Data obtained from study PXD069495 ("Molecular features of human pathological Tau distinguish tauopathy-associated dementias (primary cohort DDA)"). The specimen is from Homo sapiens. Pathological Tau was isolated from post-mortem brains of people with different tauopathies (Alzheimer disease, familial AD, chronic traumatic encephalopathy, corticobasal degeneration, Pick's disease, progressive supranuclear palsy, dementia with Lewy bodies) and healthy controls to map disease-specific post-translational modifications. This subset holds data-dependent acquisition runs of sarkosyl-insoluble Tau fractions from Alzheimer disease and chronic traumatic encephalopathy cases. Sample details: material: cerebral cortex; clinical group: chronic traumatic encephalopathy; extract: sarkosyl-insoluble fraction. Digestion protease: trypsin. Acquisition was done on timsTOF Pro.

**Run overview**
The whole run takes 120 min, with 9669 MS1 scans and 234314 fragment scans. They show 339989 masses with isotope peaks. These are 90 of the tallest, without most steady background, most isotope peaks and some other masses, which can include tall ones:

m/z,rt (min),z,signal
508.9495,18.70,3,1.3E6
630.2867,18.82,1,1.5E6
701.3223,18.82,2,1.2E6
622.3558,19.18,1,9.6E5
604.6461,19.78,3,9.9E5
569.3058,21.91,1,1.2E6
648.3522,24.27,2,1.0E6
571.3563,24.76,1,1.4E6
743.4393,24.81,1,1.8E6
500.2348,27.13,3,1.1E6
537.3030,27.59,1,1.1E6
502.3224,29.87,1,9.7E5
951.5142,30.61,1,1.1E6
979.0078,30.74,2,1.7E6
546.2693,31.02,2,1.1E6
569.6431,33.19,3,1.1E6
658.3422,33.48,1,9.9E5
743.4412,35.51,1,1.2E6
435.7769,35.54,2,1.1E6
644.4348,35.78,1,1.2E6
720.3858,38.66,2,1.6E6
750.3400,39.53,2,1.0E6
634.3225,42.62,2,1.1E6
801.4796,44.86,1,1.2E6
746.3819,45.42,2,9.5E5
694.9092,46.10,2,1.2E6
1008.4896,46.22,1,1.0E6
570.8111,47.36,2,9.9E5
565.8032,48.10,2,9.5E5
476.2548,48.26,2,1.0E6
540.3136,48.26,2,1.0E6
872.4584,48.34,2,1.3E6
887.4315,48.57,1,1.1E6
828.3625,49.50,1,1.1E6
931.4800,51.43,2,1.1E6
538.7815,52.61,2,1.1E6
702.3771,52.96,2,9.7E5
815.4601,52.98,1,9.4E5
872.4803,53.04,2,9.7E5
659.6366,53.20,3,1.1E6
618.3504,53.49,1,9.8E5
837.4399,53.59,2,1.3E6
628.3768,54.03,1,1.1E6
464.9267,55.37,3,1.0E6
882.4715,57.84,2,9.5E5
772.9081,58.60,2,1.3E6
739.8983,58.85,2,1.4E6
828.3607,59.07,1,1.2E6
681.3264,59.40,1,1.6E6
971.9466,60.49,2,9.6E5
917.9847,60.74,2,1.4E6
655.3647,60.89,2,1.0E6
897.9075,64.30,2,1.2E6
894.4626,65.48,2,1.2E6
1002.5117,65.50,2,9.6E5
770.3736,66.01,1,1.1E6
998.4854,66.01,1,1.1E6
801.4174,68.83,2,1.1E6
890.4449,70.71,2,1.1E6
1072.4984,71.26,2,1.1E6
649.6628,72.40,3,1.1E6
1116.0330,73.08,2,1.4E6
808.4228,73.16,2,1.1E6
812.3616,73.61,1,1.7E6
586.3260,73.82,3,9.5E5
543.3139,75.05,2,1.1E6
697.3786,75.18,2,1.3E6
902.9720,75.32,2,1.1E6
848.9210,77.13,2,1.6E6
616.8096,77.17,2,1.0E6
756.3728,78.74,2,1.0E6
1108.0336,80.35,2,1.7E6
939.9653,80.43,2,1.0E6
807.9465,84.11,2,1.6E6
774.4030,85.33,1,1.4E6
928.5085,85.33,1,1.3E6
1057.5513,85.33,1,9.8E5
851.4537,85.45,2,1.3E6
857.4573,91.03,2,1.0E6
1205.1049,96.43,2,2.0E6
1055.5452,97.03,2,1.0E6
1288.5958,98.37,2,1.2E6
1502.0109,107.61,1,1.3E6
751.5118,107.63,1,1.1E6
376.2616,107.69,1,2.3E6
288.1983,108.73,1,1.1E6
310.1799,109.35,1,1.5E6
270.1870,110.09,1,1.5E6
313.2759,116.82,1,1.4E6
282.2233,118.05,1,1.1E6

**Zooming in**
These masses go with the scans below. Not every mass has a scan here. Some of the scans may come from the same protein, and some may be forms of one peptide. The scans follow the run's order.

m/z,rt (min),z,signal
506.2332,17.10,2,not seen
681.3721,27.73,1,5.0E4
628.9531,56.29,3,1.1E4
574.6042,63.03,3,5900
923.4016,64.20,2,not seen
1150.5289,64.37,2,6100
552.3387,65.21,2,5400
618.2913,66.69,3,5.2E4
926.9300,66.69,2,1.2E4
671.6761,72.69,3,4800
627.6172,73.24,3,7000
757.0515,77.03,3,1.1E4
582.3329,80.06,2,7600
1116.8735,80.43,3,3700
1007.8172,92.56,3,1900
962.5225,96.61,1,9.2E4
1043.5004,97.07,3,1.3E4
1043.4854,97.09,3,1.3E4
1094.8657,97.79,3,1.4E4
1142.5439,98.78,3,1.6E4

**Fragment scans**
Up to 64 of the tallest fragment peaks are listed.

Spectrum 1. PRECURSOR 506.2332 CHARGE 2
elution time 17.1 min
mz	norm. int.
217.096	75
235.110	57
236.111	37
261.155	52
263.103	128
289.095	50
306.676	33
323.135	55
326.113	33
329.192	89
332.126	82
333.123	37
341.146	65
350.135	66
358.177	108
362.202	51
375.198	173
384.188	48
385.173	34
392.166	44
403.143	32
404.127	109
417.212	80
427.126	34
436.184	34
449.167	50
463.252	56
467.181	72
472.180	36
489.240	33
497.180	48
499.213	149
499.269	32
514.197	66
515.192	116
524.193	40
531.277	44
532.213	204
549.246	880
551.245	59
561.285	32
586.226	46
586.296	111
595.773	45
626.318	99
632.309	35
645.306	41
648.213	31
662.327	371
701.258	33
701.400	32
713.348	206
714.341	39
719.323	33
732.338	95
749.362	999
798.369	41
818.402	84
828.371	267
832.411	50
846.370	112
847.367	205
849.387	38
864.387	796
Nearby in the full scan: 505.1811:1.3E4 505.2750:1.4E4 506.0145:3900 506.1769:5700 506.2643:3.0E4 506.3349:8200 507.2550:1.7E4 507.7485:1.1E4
Candidate sequences: {"FDSIC[Propionamide]NNK": "very high"}
Source protein: Guanine nucleotide-binding protein G(o) subunit alpha (GNAO1, P09471) (or a close relative)
Fragment matches: 261.155 [y2] | 375.198 [y3] | 549.246 [y4] | 662.327 [y5] | 749.362 [y6] | 864.387 [y7] | 263.103 [b2] | 350.135 [b3] | 358.177 [y3-NH3] | 532.213 [y4-NH3] | 645.306 [y5-NH3] | 732.338 [y6-NH3] | 846.370 [y7-H2O] | 847.367 [y7-NH3] | 332.126 [b3-H2O] | 235.110 [a2] | 289.095 [internal C[Propionamide]N] | 403.143 [internal C[Propionamide]NN]

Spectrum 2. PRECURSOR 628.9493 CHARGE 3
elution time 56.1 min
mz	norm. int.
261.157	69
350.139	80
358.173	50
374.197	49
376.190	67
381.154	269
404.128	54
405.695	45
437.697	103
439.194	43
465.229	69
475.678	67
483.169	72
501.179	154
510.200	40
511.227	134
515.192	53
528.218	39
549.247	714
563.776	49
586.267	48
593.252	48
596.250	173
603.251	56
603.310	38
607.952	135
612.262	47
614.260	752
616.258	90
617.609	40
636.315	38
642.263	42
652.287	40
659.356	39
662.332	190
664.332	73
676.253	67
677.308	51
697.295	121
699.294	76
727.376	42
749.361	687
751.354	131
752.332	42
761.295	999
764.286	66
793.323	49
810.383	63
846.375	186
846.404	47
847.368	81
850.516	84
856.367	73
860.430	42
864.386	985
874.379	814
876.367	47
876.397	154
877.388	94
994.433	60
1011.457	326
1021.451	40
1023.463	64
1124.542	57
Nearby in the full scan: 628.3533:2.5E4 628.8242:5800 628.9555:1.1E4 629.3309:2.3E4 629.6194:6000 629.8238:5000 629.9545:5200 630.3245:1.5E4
Relative to scan 1, this peptide measures about 873.37 Da heavier. Shared peaks include scan 1's y2, y4, y5, y6 and y7.
Candidate sequences: {"M[Oxidation]HESLM[Oxidation]LFDSIC[Propionamide]NNK": "very high"}
Source protein: Guanine nucleotide-binding protein G(o) subunit alpha (GNAO1, P09471)
Fragment matches: 261.157 [y2] | 549.247 [y4] | 662.332 [y5] | 749.361 [y6] | 864.386 [y7] | 1011.457 [y8] | 1124.542 [y9] | 501.179 [b4] | 614.260 [b5] | 761.295 [b6] | 381.154 [b6(2+)] | 874.379 [b7] | 437.697 [b7(2+)] | 1021.451 [b8] | 511.227 [b8(2+)] | 612.262 [b10(2+)] | 358.173 [y3-NH3] | 846.375 [y7-H2O] | 847.368 [y7-NH3] | 994.433 [y8-NH3] | 483.169 [b4-H2O] | 596.250 [b5-H2O] | 697.295 [b6-CH4SO] | 810.383 [b7-CH4SO] | 856.367 [b7-H2O] | 603.251 [b10-H2O(2+)] | 586.267 [a5] | 376.190 [internal LFD]

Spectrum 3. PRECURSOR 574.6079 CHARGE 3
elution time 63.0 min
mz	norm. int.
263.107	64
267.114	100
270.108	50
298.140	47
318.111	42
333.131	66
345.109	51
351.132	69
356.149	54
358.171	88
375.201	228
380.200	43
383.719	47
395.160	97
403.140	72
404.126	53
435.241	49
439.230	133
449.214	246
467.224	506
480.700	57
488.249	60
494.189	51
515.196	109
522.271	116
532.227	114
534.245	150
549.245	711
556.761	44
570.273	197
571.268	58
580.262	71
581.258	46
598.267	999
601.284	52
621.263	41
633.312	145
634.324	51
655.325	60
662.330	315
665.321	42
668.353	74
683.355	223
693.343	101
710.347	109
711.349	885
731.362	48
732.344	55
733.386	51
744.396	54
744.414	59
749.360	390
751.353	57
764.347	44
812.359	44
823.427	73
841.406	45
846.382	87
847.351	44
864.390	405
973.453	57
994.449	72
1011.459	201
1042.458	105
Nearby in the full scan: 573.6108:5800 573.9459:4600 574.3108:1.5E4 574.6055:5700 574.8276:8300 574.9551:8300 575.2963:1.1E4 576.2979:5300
Against scan 1, this peptide measures about 710.35 Da heavier. The peaks in common include that scan's y3, y4, y5, y6 and y7. Moved by the same mass: that scan's b2 to 973.453 (b8 here).
Candidate sequences: {"HESLMLFDSIC[Propionamide]NNK": "very high"}
Source protein: Guanine nucleotide-binding protein G(o) subunit alpha (GNAO1, P09471)
Fragment matches: 375.201 [y3] | 549.245 [y4] | 662.330 [y5] | 749.360 [y6] | 864.390 [y7] | 1011.459 [y8] | 267.114 [b2] | 467.224 [b4] | 598.267 [b5] | 711.349 [b6] | 973.453 [b8] | 358.171 [y3-NH3] | 532.227 [y4-NH3] | 731.362 [y6-H2O] | 732.344 [y6-NH3] | 846.382 [y7-H2O] | 847.351 [y7-NH3] | 449.214 [b4-H2O] | 580.262 [b5-H2O] | 693.343 [b6-H2O] | 1042.458 [b9-H2O] | 439.230 [a4] | 570.273 [a5] | 683.355 [a6] | 403.140 [internal C[Propionamide]NN]

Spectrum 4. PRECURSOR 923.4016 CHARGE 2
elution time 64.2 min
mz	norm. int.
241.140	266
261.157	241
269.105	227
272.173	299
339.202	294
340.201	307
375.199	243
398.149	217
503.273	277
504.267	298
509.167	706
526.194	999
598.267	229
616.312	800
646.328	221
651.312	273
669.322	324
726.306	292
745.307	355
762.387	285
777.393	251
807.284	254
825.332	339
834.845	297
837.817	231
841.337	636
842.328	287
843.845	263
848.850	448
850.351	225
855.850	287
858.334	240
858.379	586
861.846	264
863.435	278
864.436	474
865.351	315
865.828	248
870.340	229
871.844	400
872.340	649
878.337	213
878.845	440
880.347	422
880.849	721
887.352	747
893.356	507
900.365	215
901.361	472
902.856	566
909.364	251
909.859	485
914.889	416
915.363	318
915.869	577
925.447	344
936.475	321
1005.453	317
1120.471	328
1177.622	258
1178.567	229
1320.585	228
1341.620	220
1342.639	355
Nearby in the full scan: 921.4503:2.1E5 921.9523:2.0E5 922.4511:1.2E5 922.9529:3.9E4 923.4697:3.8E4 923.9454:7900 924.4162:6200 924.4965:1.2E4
Candidate sequences: {"MHESLM[Oxidation]LFDSIC[Trioxidation]NNK": "high"}
Source protein: Guanine nucleotide-binding protein G(o) subunit alpha (GNAO1, P09471)
Fragment matches: 261.157 [y2] | 375.199 [y3] | 526.194 [y4] | 726.306 [y6] | 841.337 [y7] | 269.105 [b2] | 398.149 [b3] | 598.267 [b5] | 745.307 [b6] | 858.379 [b7] | 1005.453 [b8] | 1120.471 [b9] | 1320.585 [b11] | 850.351 [b14(2+)] | 509.167 [y4-NH3] | 914.889 [parent-NH3(2+)]

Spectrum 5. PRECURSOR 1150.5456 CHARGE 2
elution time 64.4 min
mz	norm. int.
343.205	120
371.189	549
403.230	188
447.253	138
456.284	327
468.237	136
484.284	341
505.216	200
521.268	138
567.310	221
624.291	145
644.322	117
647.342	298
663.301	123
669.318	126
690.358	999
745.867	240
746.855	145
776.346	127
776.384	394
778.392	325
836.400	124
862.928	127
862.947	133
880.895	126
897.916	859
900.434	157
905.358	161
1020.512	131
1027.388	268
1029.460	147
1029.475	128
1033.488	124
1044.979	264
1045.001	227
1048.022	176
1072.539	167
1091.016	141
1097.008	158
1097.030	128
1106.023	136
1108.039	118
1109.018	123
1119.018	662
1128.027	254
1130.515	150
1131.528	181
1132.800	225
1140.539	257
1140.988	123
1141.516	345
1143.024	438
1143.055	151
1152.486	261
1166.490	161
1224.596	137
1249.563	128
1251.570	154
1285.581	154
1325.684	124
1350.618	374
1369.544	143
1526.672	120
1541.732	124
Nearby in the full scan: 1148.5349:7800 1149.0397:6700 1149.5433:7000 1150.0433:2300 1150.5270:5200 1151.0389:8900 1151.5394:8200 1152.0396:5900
Candidate sequences: {"LEQIYEC[Propionamide]TDTEDVC[Propionamide]IVER": "high"}
Source protein: WD repeat domain phosphoinositide-interacting protein 2 (WIPI2, Q9Y4P8)
Fragment matches: 403.230 [y3] | 690.358 [y5] | 1033.488 [y8] | 1249.563 [y10] | 1350.618 [y11] | 1029.460 [y16(2+)] | 371.189 [b3] | 484.284 [b4] | 647.342 [b5] | 776.384 [b6] | 1166.490 [b9] | 456.284 [a4] | 1141.516 [parent-H2O(2+)]

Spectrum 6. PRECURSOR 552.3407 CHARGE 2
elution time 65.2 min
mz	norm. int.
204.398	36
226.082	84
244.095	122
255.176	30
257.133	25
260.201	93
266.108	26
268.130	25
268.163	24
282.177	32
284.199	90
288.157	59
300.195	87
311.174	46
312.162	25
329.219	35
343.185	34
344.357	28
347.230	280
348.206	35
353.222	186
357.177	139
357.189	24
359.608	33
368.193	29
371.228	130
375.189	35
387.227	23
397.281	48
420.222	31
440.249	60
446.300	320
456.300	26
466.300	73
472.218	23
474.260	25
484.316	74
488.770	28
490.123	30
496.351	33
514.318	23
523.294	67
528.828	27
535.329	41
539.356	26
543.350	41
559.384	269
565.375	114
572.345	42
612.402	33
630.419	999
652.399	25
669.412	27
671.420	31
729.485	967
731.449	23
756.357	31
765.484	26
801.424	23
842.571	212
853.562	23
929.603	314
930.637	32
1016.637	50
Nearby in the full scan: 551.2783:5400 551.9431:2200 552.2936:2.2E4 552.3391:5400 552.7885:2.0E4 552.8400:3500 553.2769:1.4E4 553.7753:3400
Candidate sequences: {"SSSLVAIVSLK": "very high"}
Source protein: WD repeat domain phosphoinositide-interacting protein 2 (WIPI2, Q9Y4P8)
Fragment matches: 260.201 [y2] | 347.230 [y3] | 446.300 [y4] | 559.384 [y5] | 630.419 [y6] | 729.485 [y7] | 842.571 [y8] | 929.603 [y9] | 1016.637 [y10] | 375.189 [b4] | 474.260 [b5] | 329.219 [y3-H2O] | 612.402 [y6-H2O] | 456.300 [y9-H2O(2+)] | 244.095 [b3-H2O] | 357.177 [b4-H2O] | 284.199 [internal LVA] | 288.157 [internal SSL] | 300.195 [internal SLV] | 371.228 [internal SLVA] | 387.227 [internal SSLV] | 397.281 [internal LVAI]

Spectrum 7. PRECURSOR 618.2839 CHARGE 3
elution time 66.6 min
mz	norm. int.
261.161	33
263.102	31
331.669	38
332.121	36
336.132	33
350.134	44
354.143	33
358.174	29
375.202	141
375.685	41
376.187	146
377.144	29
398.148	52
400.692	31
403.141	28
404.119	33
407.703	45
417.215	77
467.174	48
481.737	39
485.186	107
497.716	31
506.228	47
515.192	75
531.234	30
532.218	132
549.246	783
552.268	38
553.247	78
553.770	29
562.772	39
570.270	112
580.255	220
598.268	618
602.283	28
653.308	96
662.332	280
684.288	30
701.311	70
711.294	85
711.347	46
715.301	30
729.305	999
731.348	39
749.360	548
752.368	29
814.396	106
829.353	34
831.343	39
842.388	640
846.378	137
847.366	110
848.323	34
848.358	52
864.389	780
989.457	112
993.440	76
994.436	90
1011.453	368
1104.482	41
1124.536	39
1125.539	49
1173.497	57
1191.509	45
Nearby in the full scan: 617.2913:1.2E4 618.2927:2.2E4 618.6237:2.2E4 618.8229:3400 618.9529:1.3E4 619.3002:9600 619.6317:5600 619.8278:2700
Against scan 2, this peptide measures about 32.00 Da lighter. Shared peaks include that scan's y4, y5, y6, y7, y8 and y9. Shifted by that mass: scan 2's b6 to 729.305, b7 to 842.388, b8 to 989.457.
Candidate sequences: {"MHESLMLFDSIC[Propionamide]NNK": "very high"}
Source protein: Guanine nucleotide-binding protein G(o) subunit alpha (GNAO1, P09471)
Fragment matches: 375.202 [y3] | 549.246 [y4] | 662.332 [y5] | 331.669 [y5(2+)] | 749.360 [y6] | 864.389 [y7] | 1011.453 [y8] | 506.228 [y8(2+)] | 1124.536 [y9] | 562.772 [y9(2+)] | 398.148 [b3] | 485.186 [b4] | 598.268 [b5] | 729.305 [b6] | 842.388 [b7] | 989.457 [b8] | 1104.482 [b9] | 1191.509 [b10] | 358.174 [y3-NH3] | 531.234 [y4-H2O] | 532.218 [y4-NH3] | 731.348 [y6-H2O] | 846.378 [y7-H2O] | 847.366 [y7-NH3] | 993.440 [y8-H2O] | 994.436 [y8-NH3] | 497.716 [y8-NH3(2+)] | 553.770 [y9-H2O(2+)] | 467.174 [b4-H2O] | 580.255 [b5-H2O] | 711.294 [b6-H2O] | 1173.497 [b10-H2O] | 570.270 [a5] | 701.311 [a6] | 814.396 [a7] | 261.161 [internal LF] | 263.102 [internal FD] | 332.121 [internal FDS-H2O] | 336.132 [internal HES-H2O] | 350.134 [internal FDS] | 354.143 [internal HES] | 376.187 [internal LFD] | 403.141 [internal C[Propionamide]NN] | 1125.539 [y9 iso1]

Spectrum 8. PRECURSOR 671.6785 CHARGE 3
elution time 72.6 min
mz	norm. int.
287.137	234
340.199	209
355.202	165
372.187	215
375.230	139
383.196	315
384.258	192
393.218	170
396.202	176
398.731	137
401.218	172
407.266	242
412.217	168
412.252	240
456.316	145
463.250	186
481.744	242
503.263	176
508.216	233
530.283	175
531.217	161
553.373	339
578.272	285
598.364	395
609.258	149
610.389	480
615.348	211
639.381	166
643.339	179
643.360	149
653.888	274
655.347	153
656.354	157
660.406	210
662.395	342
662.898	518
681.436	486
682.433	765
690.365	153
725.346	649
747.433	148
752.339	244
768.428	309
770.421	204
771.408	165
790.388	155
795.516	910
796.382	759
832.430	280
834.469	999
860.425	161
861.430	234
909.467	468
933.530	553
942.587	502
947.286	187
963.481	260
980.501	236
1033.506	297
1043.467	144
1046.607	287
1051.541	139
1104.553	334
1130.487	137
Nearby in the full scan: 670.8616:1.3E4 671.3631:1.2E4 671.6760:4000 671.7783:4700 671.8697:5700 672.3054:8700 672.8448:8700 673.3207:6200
Candidate sequences: {"MIPAHDSPLAALAFDASGTK": "high"}
Source protein: WD repeat domain phosphoinositide-interacting protein 2 (WIPI2, Q9Y4P8)
Fragment matches: 463.250 [y5] | 578.272 [y6] | 725.346 [y7] | 796.382 [y8] | 909.467 [y9] | 980.501 [y10] | 1051.541 [y11] | 752.339 [b7] | 481.744 [b9(2+)] | 1033.506 [b10] | 1104.553 [b11] | 963.481 [y10-NH3] | 508.216 [internal PAHDS]

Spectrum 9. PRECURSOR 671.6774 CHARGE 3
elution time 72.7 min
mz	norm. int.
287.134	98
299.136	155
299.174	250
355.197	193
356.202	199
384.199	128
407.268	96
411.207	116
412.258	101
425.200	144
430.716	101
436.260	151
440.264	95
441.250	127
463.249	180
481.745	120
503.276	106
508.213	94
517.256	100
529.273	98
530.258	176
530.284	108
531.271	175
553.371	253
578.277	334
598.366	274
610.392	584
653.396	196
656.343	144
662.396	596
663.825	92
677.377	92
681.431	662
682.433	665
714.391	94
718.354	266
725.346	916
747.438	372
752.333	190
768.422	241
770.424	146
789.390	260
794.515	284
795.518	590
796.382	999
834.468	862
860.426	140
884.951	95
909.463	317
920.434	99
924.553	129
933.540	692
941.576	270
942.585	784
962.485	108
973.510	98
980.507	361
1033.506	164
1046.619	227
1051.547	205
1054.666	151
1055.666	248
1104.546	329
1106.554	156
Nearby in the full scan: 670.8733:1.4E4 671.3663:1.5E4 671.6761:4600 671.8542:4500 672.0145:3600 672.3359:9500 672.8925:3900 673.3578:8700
The same precursor as scan 8 and at about the same time. Recurring here: that scan's b11, y5, y6, y7, y8, y9, y10 and y11.
Candidate sequences: {"MIPAHDSPLAALAFDASGTK": "very high"}
Source protein: WD repeat domain phosphoinositide-interacting protein 2 (WIPI2, Q9Y4P8)
Fragment matches: 463.249 [y5] | 578.277 [y6] | 725.346 [y7] | 796.382 [y8] | 909.463 [y9] | 980.507 [y10] | 1051.547 [y11] | 884.951 [y18(2+)] | 752.333 [b7] | 425.200 [b8(2+)] | 962.485 [b9] | 481.745 [b9(2+)] | 1033.506 [b10] | 517.256 [b10(2+)] | 1104.546 [b11] | 508.213 [internal PAHDS]

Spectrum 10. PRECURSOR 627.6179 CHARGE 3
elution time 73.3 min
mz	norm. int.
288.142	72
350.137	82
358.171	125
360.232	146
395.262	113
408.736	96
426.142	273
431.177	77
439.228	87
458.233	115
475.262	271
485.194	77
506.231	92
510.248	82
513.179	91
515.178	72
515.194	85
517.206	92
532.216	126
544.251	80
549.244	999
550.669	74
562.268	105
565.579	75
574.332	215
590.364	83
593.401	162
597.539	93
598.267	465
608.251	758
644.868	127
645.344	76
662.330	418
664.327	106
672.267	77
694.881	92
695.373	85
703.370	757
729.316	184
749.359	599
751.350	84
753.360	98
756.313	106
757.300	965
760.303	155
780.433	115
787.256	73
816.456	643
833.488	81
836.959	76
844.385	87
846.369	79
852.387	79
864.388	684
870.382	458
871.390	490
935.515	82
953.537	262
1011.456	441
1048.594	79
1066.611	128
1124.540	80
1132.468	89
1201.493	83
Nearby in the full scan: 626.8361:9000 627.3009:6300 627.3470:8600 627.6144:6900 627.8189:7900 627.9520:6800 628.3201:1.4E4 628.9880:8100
Compared with scan 7, this peptide measures about 28.00 Da heavier. Recurring here: scan 7's y4, y5, y6, y7, y8, y8(2+) and y9. Moved by the same mass: that scan's b3 to 426.142, b4 to 513.179, b6 to 757.300, b7 to 870.382.
Candidate sequences: {"[Formyl]-MHESLMLFDSIC[Propionamide]NNK": "moderate"}
Source protein: Guanine nucleotide-binding protein G(o) subunit alpha (GNAO1, P09471), if the peptide is right
Fragment matches: 549.244 [y4] | 662.330 [y5] | 749.359 [y6] | 864.388 [y7] | 1011.456 [y8] | 506.231 [y8(2+)] | 1124.540 [y9] | 426.142 [b3] | 513.179 [b4] | 757.300 [b6] | 870.382 [b7] | 358.171 [y3-NH3] | 532.216 [y4-NH3] | 846.369 [y7-H2O] | 608.251 [b5-H2O] | 1201.493 [b10-H2O] | 350.137 [internal FDS] | 871.390 [b7 iso1]

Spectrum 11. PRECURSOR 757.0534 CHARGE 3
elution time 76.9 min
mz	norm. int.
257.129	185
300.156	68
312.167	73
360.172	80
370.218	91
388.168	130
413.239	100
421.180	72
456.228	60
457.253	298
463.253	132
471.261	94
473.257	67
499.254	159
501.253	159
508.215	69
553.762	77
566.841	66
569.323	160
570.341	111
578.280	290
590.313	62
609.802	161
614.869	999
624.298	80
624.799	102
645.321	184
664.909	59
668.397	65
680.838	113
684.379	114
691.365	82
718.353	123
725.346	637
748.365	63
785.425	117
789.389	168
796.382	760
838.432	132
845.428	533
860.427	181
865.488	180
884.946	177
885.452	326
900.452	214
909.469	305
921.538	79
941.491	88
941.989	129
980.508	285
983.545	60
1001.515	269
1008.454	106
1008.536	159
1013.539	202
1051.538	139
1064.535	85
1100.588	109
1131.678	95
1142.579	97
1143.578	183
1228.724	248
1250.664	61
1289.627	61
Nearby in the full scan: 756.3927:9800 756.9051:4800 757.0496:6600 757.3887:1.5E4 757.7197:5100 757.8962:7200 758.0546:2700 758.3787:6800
Against scan 8, this peptide measures about 256.12 Da heavier. Recurring here: scan 8's y5, y6, y7, y8, y9, y10 and y11. Shifted by that mass, divided by the ion's charge: scan 8's b7 to 1008.454 (b10 here), b9(2+) to 609.802 (b12(2+) here), b10 to 1289.627 (b13 here).
Candidate sequences: {"AANMIPAHDSPLAALAFDASGTK": "very high"}
Source protein: WD repeat domain phosphoinositide-interacting protein 2 (WIPI2, Q9Y4P8)
Fragment matches: 463.253 [y5] | 578.280 [y6] | 725.346 [y7] | 796.382 [y8] | 909.469 [y9] | 980.508 [y10] | 1051.538 [y11] | 884.946 [y18(2+)] | 941.491 [y19(2+)] | 257.129 [b3] | 388.168 [b4] | 501.253 [b5] | 1008.454 [b10] | 609.802 [b12(2+)] | 1289.627 [b13] | 645.321 [b13(2+)] | 680.838 [b14(2+)] | 360.172 [a4] | 473.257 [a5] | 421.180 [internal PAHD] | 456.228 [internal NMIP] | 508.215 [internal PAHDS] | 885.452 [y18(2+) iso1] | 941.989 [y19(2+) iso1]
Probably co-isolated: DALLVGVPAGSNPFR/2 at m/z 756.92, with 300.156 [b3] | 413.239 [b4] | 668.397 [b7] | 845.428 [y8] | 1001.515 [y10] | 1100.588 [y11]

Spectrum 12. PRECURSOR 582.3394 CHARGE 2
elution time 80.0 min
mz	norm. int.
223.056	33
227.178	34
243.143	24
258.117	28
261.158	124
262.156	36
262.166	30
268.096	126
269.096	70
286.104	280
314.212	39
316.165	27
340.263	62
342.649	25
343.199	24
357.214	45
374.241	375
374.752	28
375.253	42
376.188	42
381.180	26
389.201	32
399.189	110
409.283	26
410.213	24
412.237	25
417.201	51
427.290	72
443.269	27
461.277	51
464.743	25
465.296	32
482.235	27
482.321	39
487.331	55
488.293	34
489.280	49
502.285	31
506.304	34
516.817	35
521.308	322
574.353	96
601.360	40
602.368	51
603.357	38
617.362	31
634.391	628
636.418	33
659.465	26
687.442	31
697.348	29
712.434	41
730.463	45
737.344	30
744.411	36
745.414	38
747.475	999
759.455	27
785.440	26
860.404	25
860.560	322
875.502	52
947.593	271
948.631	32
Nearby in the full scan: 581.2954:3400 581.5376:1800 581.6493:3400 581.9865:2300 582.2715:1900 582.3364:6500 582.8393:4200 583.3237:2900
Candidate sequences: {"DTSIILFLNK": "very high"}
Source protein: Guanine nucleotide-binding protein G(o) subunit alpha (GNAO1, P09471) (or a close relative)
Fragment matches: 261.158 [y2] | 374.241 [y3] | 521.308 [y4] | 634.391 [y5] | 747.475 [y6] | 860.560 [y7] | 947.593 [y8] | 417.201 [b4] | 243.143 [y2-H2O] | 357.214 [y3-NH3] | 617.362 [y5-NH3] | 465.296 [y8-H2O(2+)] | 286.104 [b3-H2O] | 399.189 [b4-H2O] | 389.201 [a4] | 427.290 [internal SIIL] | 487.331 [internal IILF]

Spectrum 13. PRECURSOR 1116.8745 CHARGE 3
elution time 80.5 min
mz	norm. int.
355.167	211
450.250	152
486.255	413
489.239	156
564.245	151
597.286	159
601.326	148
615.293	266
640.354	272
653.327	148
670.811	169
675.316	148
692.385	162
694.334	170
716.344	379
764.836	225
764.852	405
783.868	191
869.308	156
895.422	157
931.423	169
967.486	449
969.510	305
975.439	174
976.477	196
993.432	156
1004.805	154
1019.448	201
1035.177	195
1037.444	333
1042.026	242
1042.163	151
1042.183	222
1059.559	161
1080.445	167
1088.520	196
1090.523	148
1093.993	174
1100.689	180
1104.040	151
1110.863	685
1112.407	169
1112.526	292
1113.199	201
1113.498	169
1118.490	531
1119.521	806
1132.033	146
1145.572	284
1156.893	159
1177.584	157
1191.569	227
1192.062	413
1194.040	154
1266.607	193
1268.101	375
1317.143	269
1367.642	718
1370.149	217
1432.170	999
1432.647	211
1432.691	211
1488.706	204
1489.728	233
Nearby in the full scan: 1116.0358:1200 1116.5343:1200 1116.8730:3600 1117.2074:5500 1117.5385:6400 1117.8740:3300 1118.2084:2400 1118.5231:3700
Candidate sequences: {"LDGSLETTNEILDSASHDC[Propionamide]PLVTQTYGAAAGK": "high"}
Source protein: WD repeat domain phosphoinositide-interacting protein 2 (WIPI2, Q9Y4P8)
Fragment matches: 967.486 [y10] | 895.422 [y17(2+)] | 1088.520 [y21(2+)] | 1266.607 [y24(2+)] | 1317.143 [y25(2+)] | 1367.642 [y26(2+)] | 1432.170 [y27(2+)] | 486.255 [b5] | 615.293 [b6] | 716.344 [b7] | 931.423 [b9] | 1488.706 [b14] | 1191.569 [b22(2+)] | 355.167 [b4-H2O] | 597.286 [b6-H2O] | 1110.863 [parent-H2O(3+)] | 1192.062 [b22(2+) iso1]

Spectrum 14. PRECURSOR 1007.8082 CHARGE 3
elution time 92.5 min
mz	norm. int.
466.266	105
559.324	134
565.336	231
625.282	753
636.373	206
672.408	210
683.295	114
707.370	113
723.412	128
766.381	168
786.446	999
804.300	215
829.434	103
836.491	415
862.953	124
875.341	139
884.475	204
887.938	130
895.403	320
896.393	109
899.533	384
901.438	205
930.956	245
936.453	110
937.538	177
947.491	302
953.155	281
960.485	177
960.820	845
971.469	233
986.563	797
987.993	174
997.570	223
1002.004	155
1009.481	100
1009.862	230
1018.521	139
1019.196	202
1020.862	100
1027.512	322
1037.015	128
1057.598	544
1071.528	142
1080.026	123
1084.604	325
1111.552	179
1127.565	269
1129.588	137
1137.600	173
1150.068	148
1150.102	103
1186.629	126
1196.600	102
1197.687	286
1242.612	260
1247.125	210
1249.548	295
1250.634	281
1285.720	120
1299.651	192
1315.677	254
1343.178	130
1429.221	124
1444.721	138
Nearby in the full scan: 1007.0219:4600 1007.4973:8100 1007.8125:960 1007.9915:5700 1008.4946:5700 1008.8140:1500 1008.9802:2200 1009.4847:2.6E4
Candidate sequences: {"LLVGAADGYLYMYNLDPQEGGEC[Propionamide]ALM[Oxidation]K": "low"}
Source protein: WD repeat domain phosphoinositide-interacting protein 2 (WIPI2, Q9Y4P8), if the peptide is right
Fragment matches: 895.403 [y8] | 1249.548 [y11] | 625.282 [y11(2+)]

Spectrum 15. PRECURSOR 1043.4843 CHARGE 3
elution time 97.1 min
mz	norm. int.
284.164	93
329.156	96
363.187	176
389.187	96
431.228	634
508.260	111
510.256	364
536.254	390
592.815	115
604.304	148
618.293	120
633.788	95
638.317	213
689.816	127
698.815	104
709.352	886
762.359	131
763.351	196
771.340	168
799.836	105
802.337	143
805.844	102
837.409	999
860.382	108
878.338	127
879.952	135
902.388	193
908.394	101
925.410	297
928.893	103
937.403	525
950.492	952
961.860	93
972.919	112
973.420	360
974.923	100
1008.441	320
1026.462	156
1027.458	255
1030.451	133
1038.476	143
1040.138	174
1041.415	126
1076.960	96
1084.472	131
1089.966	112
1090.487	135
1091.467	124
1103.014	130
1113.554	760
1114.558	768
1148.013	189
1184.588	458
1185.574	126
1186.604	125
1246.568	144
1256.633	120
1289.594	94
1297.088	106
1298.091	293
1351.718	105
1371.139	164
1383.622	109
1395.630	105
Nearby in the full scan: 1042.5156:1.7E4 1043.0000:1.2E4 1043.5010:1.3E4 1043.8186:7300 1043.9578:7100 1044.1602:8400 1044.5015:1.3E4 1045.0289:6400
Candidate sequences: {"TIC[Propionamide]FPEYTGPNTYEDAAAYIQAQFESK": "very high"}
Source protein: Guanine nucleotide-binding protein G(o) subunit alpha (GNAO1, P09471)
Fragment matches: 363.187 [y3] | 510.256 [y4] | 638.317 [y5] | 709.352 [y6] | 837.409 [y7] | 950.492 [y8] | 1113.554 [y9] | 1184.588 [y10] | 1297.088 [y23(2+)] | 389.187 [b3] | 536.254 [b4] | 762.359 [b6] | 925.410 [b7] | 1026.462 [b8] | 1395.630 [b12] | 1008.441 [b8-H2O] | 508.260 [a4] | 1114.558 [y9 iso1]

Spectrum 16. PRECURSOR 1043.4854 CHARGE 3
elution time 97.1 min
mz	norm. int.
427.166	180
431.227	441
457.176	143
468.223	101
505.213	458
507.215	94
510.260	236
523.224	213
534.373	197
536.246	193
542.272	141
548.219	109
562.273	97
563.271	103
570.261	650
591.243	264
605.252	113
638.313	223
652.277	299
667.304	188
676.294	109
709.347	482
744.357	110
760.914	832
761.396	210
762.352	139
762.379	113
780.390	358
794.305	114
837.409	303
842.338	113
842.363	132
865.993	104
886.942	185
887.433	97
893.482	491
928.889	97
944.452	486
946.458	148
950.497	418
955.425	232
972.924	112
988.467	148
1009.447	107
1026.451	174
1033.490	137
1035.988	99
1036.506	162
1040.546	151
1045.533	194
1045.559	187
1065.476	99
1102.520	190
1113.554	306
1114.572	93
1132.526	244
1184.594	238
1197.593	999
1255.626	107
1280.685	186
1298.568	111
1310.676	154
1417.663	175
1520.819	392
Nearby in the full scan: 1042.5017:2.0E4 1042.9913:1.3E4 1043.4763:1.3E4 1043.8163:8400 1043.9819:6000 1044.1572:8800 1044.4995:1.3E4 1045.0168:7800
Same precursor as scan 15 and at about the same time. Recurring here: scan 15's b8, y4, y5, y6, y7, y8, y9 and y10.
Candidate sequences: {"TIC[Propionamide]FPEYTGPNTYEDAAAYIQAQFESK": "high"}
Source protein: Guanine nucleotide-binding protein G(o) subunit alpha (GNAO1, P09471)
Fragment matches: 510.260 [y4] | 638.313 [y5] | 709.347 [y6] | 837.409 [y7] | 950.497 [y8] | 1113.554 [y9] | 1184.594 [y10] | 1255.626 [y11] | 1102.520 [y20(2+)] | 536.246 [b4] | 762.352 [b6] | 1026.451 [b8] | 1065.476 [b9-H2O] | 548.219 [internal C[Propionamide]FPE] | 605.252 [internal PNTYE]

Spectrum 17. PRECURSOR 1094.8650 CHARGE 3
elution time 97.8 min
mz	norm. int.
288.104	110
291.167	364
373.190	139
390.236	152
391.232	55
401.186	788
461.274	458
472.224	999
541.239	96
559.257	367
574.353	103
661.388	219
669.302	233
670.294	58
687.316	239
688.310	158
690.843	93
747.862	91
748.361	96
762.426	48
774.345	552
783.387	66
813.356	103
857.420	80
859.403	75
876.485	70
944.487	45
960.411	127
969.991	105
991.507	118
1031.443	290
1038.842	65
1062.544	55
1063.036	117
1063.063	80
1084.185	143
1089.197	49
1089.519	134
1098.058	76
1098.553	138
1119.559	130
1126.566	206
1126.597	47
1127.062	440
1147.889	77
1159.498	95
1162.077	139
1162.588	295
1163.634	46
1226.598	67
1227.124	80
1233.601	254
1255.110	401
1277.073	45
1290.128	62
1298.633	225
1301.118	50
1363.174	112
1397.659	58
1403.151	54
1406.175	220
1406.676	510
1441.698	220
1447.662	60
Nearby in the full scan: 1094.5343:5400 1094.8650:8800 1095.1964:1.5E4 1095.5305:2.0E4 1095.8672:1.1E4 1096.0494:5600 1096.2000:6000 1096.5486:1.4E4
Candidate sequences: {"[Acetyl]-MNLASQSGEAGAGQLLFANFNQDNTSLAVGSK": "very high"}
Source protein: a variant or close relative of WD repeat domain phosphoinositide-interacting protein 2 (WIPI2, Q9Y4P8)
Fragment matches: 291.167 [y3] | 390.236 [y4] | 461.274 [y5] | 574.353 [y6] | 661.388 [y7] | 762.426 [y8] | 876.485 [y9] | 991.507 [y10] | 1119.559 [y11] | 1233.601 [y12] | 690.843 [y13(2+)] | 747.862 [y14(2+)] | 783.387 [y15(2+)] | 969.991 [y18(2+)] | 1062.544 [y20(2+)] | 1098.058 [y21(2+)] | 1126.566 [y22(2+)] | 1162.077 [y23(2+)] | 1226.598 [y24(2+)] | 1255.110 [y25(2+)] | 1298.633 [y26(2+)] | 1406.175 [y28(2+)] | 1441.698 [y29(2+)] | 288.104 [b2] | 401.186 [b3] | 472.224 [b4] | 559.257 [b5] | 687.316 [b6] | 774.345 [b7] | 960.411 [b9] | 1031.443 [b10] | 1159.498 [b12] | 1290.128 [y26-NH3(2+)] | 1397.659 [y28-NH3(2+)] | 541.239 [b5-H2O] | 669.302 [b6-H2O] | 670.294 [b6-NH3] | 813.356 [b8-H2O] | 373.190 [a3] | 1089.197 [parent-NH3(3+)] | 748.361 [y14(2+) iso1] | 1098.553 [y21(2+) iso1] | 1127.062 [y22(2+) iso1] | 1162.588 [y23(2+) iso1] | 1406.676 [y28(2+) iso1]

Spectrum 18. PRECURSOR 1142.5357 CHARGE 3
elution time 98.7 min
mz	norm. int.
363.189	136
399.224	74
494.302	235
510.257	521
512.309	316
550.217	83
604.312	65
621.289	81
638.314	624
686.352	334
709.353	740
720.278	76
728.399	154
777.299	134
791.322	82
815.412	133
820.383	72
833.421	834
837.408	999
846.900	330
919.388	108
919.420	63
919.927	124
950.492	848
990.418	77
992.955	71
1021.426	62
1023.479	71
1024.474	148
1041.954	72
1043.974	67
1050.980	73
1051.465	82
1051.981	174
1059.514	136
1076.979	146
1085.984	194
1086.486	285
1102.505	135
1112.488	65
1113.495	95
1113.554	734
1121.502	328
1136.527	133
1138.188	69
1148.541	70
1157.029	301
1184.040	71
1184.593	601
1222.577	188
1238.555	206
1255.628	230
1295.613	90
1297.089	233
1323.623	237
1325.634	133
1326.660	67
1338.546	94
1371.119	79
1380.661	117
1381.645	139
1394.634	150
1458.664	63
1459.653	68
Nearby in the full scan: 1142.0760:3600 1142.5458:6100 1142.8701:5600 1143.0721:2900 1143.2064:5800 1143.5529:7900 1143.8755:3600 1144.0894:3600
Compared with scan 16, this peptide measures about 297.15 Da heavier. Recurring here: scan 16's y5, y6, y7, y8, y9, y10, y11 and y20(2+). Moved by the same mass: that scan's b6 to 1059.514 (b9 here), b8 to 1323.623 (b11 here).
Candidate sequences: {"SPLTIC[Propionamide]FPEYTGPNTYEDAAAYIQAQFESK": "very high"}
Source protein: Guanine nucleotide-binding protein G(o) subunit alpha (GNAO1, P09471)
Fragment matches: 363.189 [y3] | 510.257 [y4] | 638.314 [y5] | 709.353 [y6] | 837.408 [y7] | 950.492 [y8] | 1113.554 [y9] | 1184.593 [y10] | 1255.628 [y11] | 1326.660 [y12] | 1023.479 [y18(2+)] | 1051.981 [y19(2+)] | 1102.505 [y20(2+)] | 1184.040 [y21(2+)] | 1297.089 [y23(2+)] | 399.224 [b4] | 512.309 [b5] | 686.352 [b6] | 833.421 [b7] | 1059.514 [b9] | 1222.577 [b10] | 1323.623 [b11] | 1380.661 [b12] | 621.289 [y5-NH3] | 820.383 [y7-NH3] | 494.302 [b5-H2O] | 815.412 [b7-H2O] | 1136.527 [parent-H2O(3+)] | 720.278 [internal PNTYED]

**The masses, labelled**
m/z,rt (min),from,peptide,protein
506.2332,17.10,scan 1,FDSIC[Propionamide]NNK,GNAO1 (or a close relative)
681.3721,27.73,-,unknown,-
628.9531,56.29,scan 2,M[Oxidation]HESLM[Oxidation]LFDSIC[Propionamide]NNK,GNAO1
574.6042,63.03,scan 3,HESLMLFDSIC[Propionamide]NNK,GNAO1
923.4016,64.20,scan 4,MHESLM[Oxidation]LFDSIC[Trioxidation]NNK,GNAO1
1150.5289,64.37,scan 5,LEQIYEC[Propionamide]TDTEDVC[Propionamide]IVER,WIPI2
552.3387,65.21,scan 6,SSSLVAIVSLK,WIPI2
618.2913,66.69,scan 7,MHESLMLFDSIC[Propionamide]NNK,GNAO1
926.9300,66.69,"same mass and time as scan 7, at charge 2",MHESLMLFDSIC[Propionamide]NNK,GNAO1
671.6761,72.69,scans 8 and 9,MIPAHDSPLAALAFDASGTK,WIPI2
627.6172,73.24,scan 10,[Formyl]-MHESLMLFDSIC[Propionamide]NNK (uncertain),"GNAO1, if the peptide is right"
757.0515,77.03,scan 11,AANMIPAHDSPLAALAFDASGTK,WIPI2
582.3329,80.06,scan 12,DTSIILFLNK,GNAO1 (or a close relative)
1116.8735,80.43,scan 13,LDGSLETTNEILDSASHDC[Propionamide]PLVTQTYGAAAGK,WIPI2
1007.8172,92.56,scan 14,LLVGAADGYLYMYNLDPQEGGEC[Propionamide]ALM[Oxidation]K (uncertain),"WIPI2, if the peptide is right"
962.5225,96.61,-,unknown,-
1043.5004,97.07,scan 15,TIC[Propionamide]FPEYTGPNTYEDAAAYIQAQFESK,GNAO1
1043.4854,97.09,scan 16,TIC[Propionamide]FPEYTGPNTYEDAAAYIQAQFESK,GNAO1
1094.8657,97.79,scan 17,[Acetyl]-MNLASQSGEAGAGQLLFANFNQDNTSLAVGSK,a variant or close relative of WIPI2
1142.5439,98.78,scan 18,SPLTIC[Propionamide]FPEYTGPNTYEDAAAYIQAQFESK,GNAO1

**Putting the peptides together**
- Scans 1, 2, 3, 4, 7, 12, 15, 16 and 18: 6 peptides of Guanine nucleotide-binding protein G(o) subunit alpha (GNAO1, P09471). These scans cover residues 244-258, 262-271 and 282-311 of its 354 residues. 2 of the peptides could also come from a close relative. Scan 10 may belong here too.
- Scans 5, 6, 8, 9, 11, 13 and 17: 6 peptides of WD repeat domain phosphoinositide-interacting protein 2 (WIPI2, Q9Y4P8) or of its close relatives. Scan 14 may belong here too.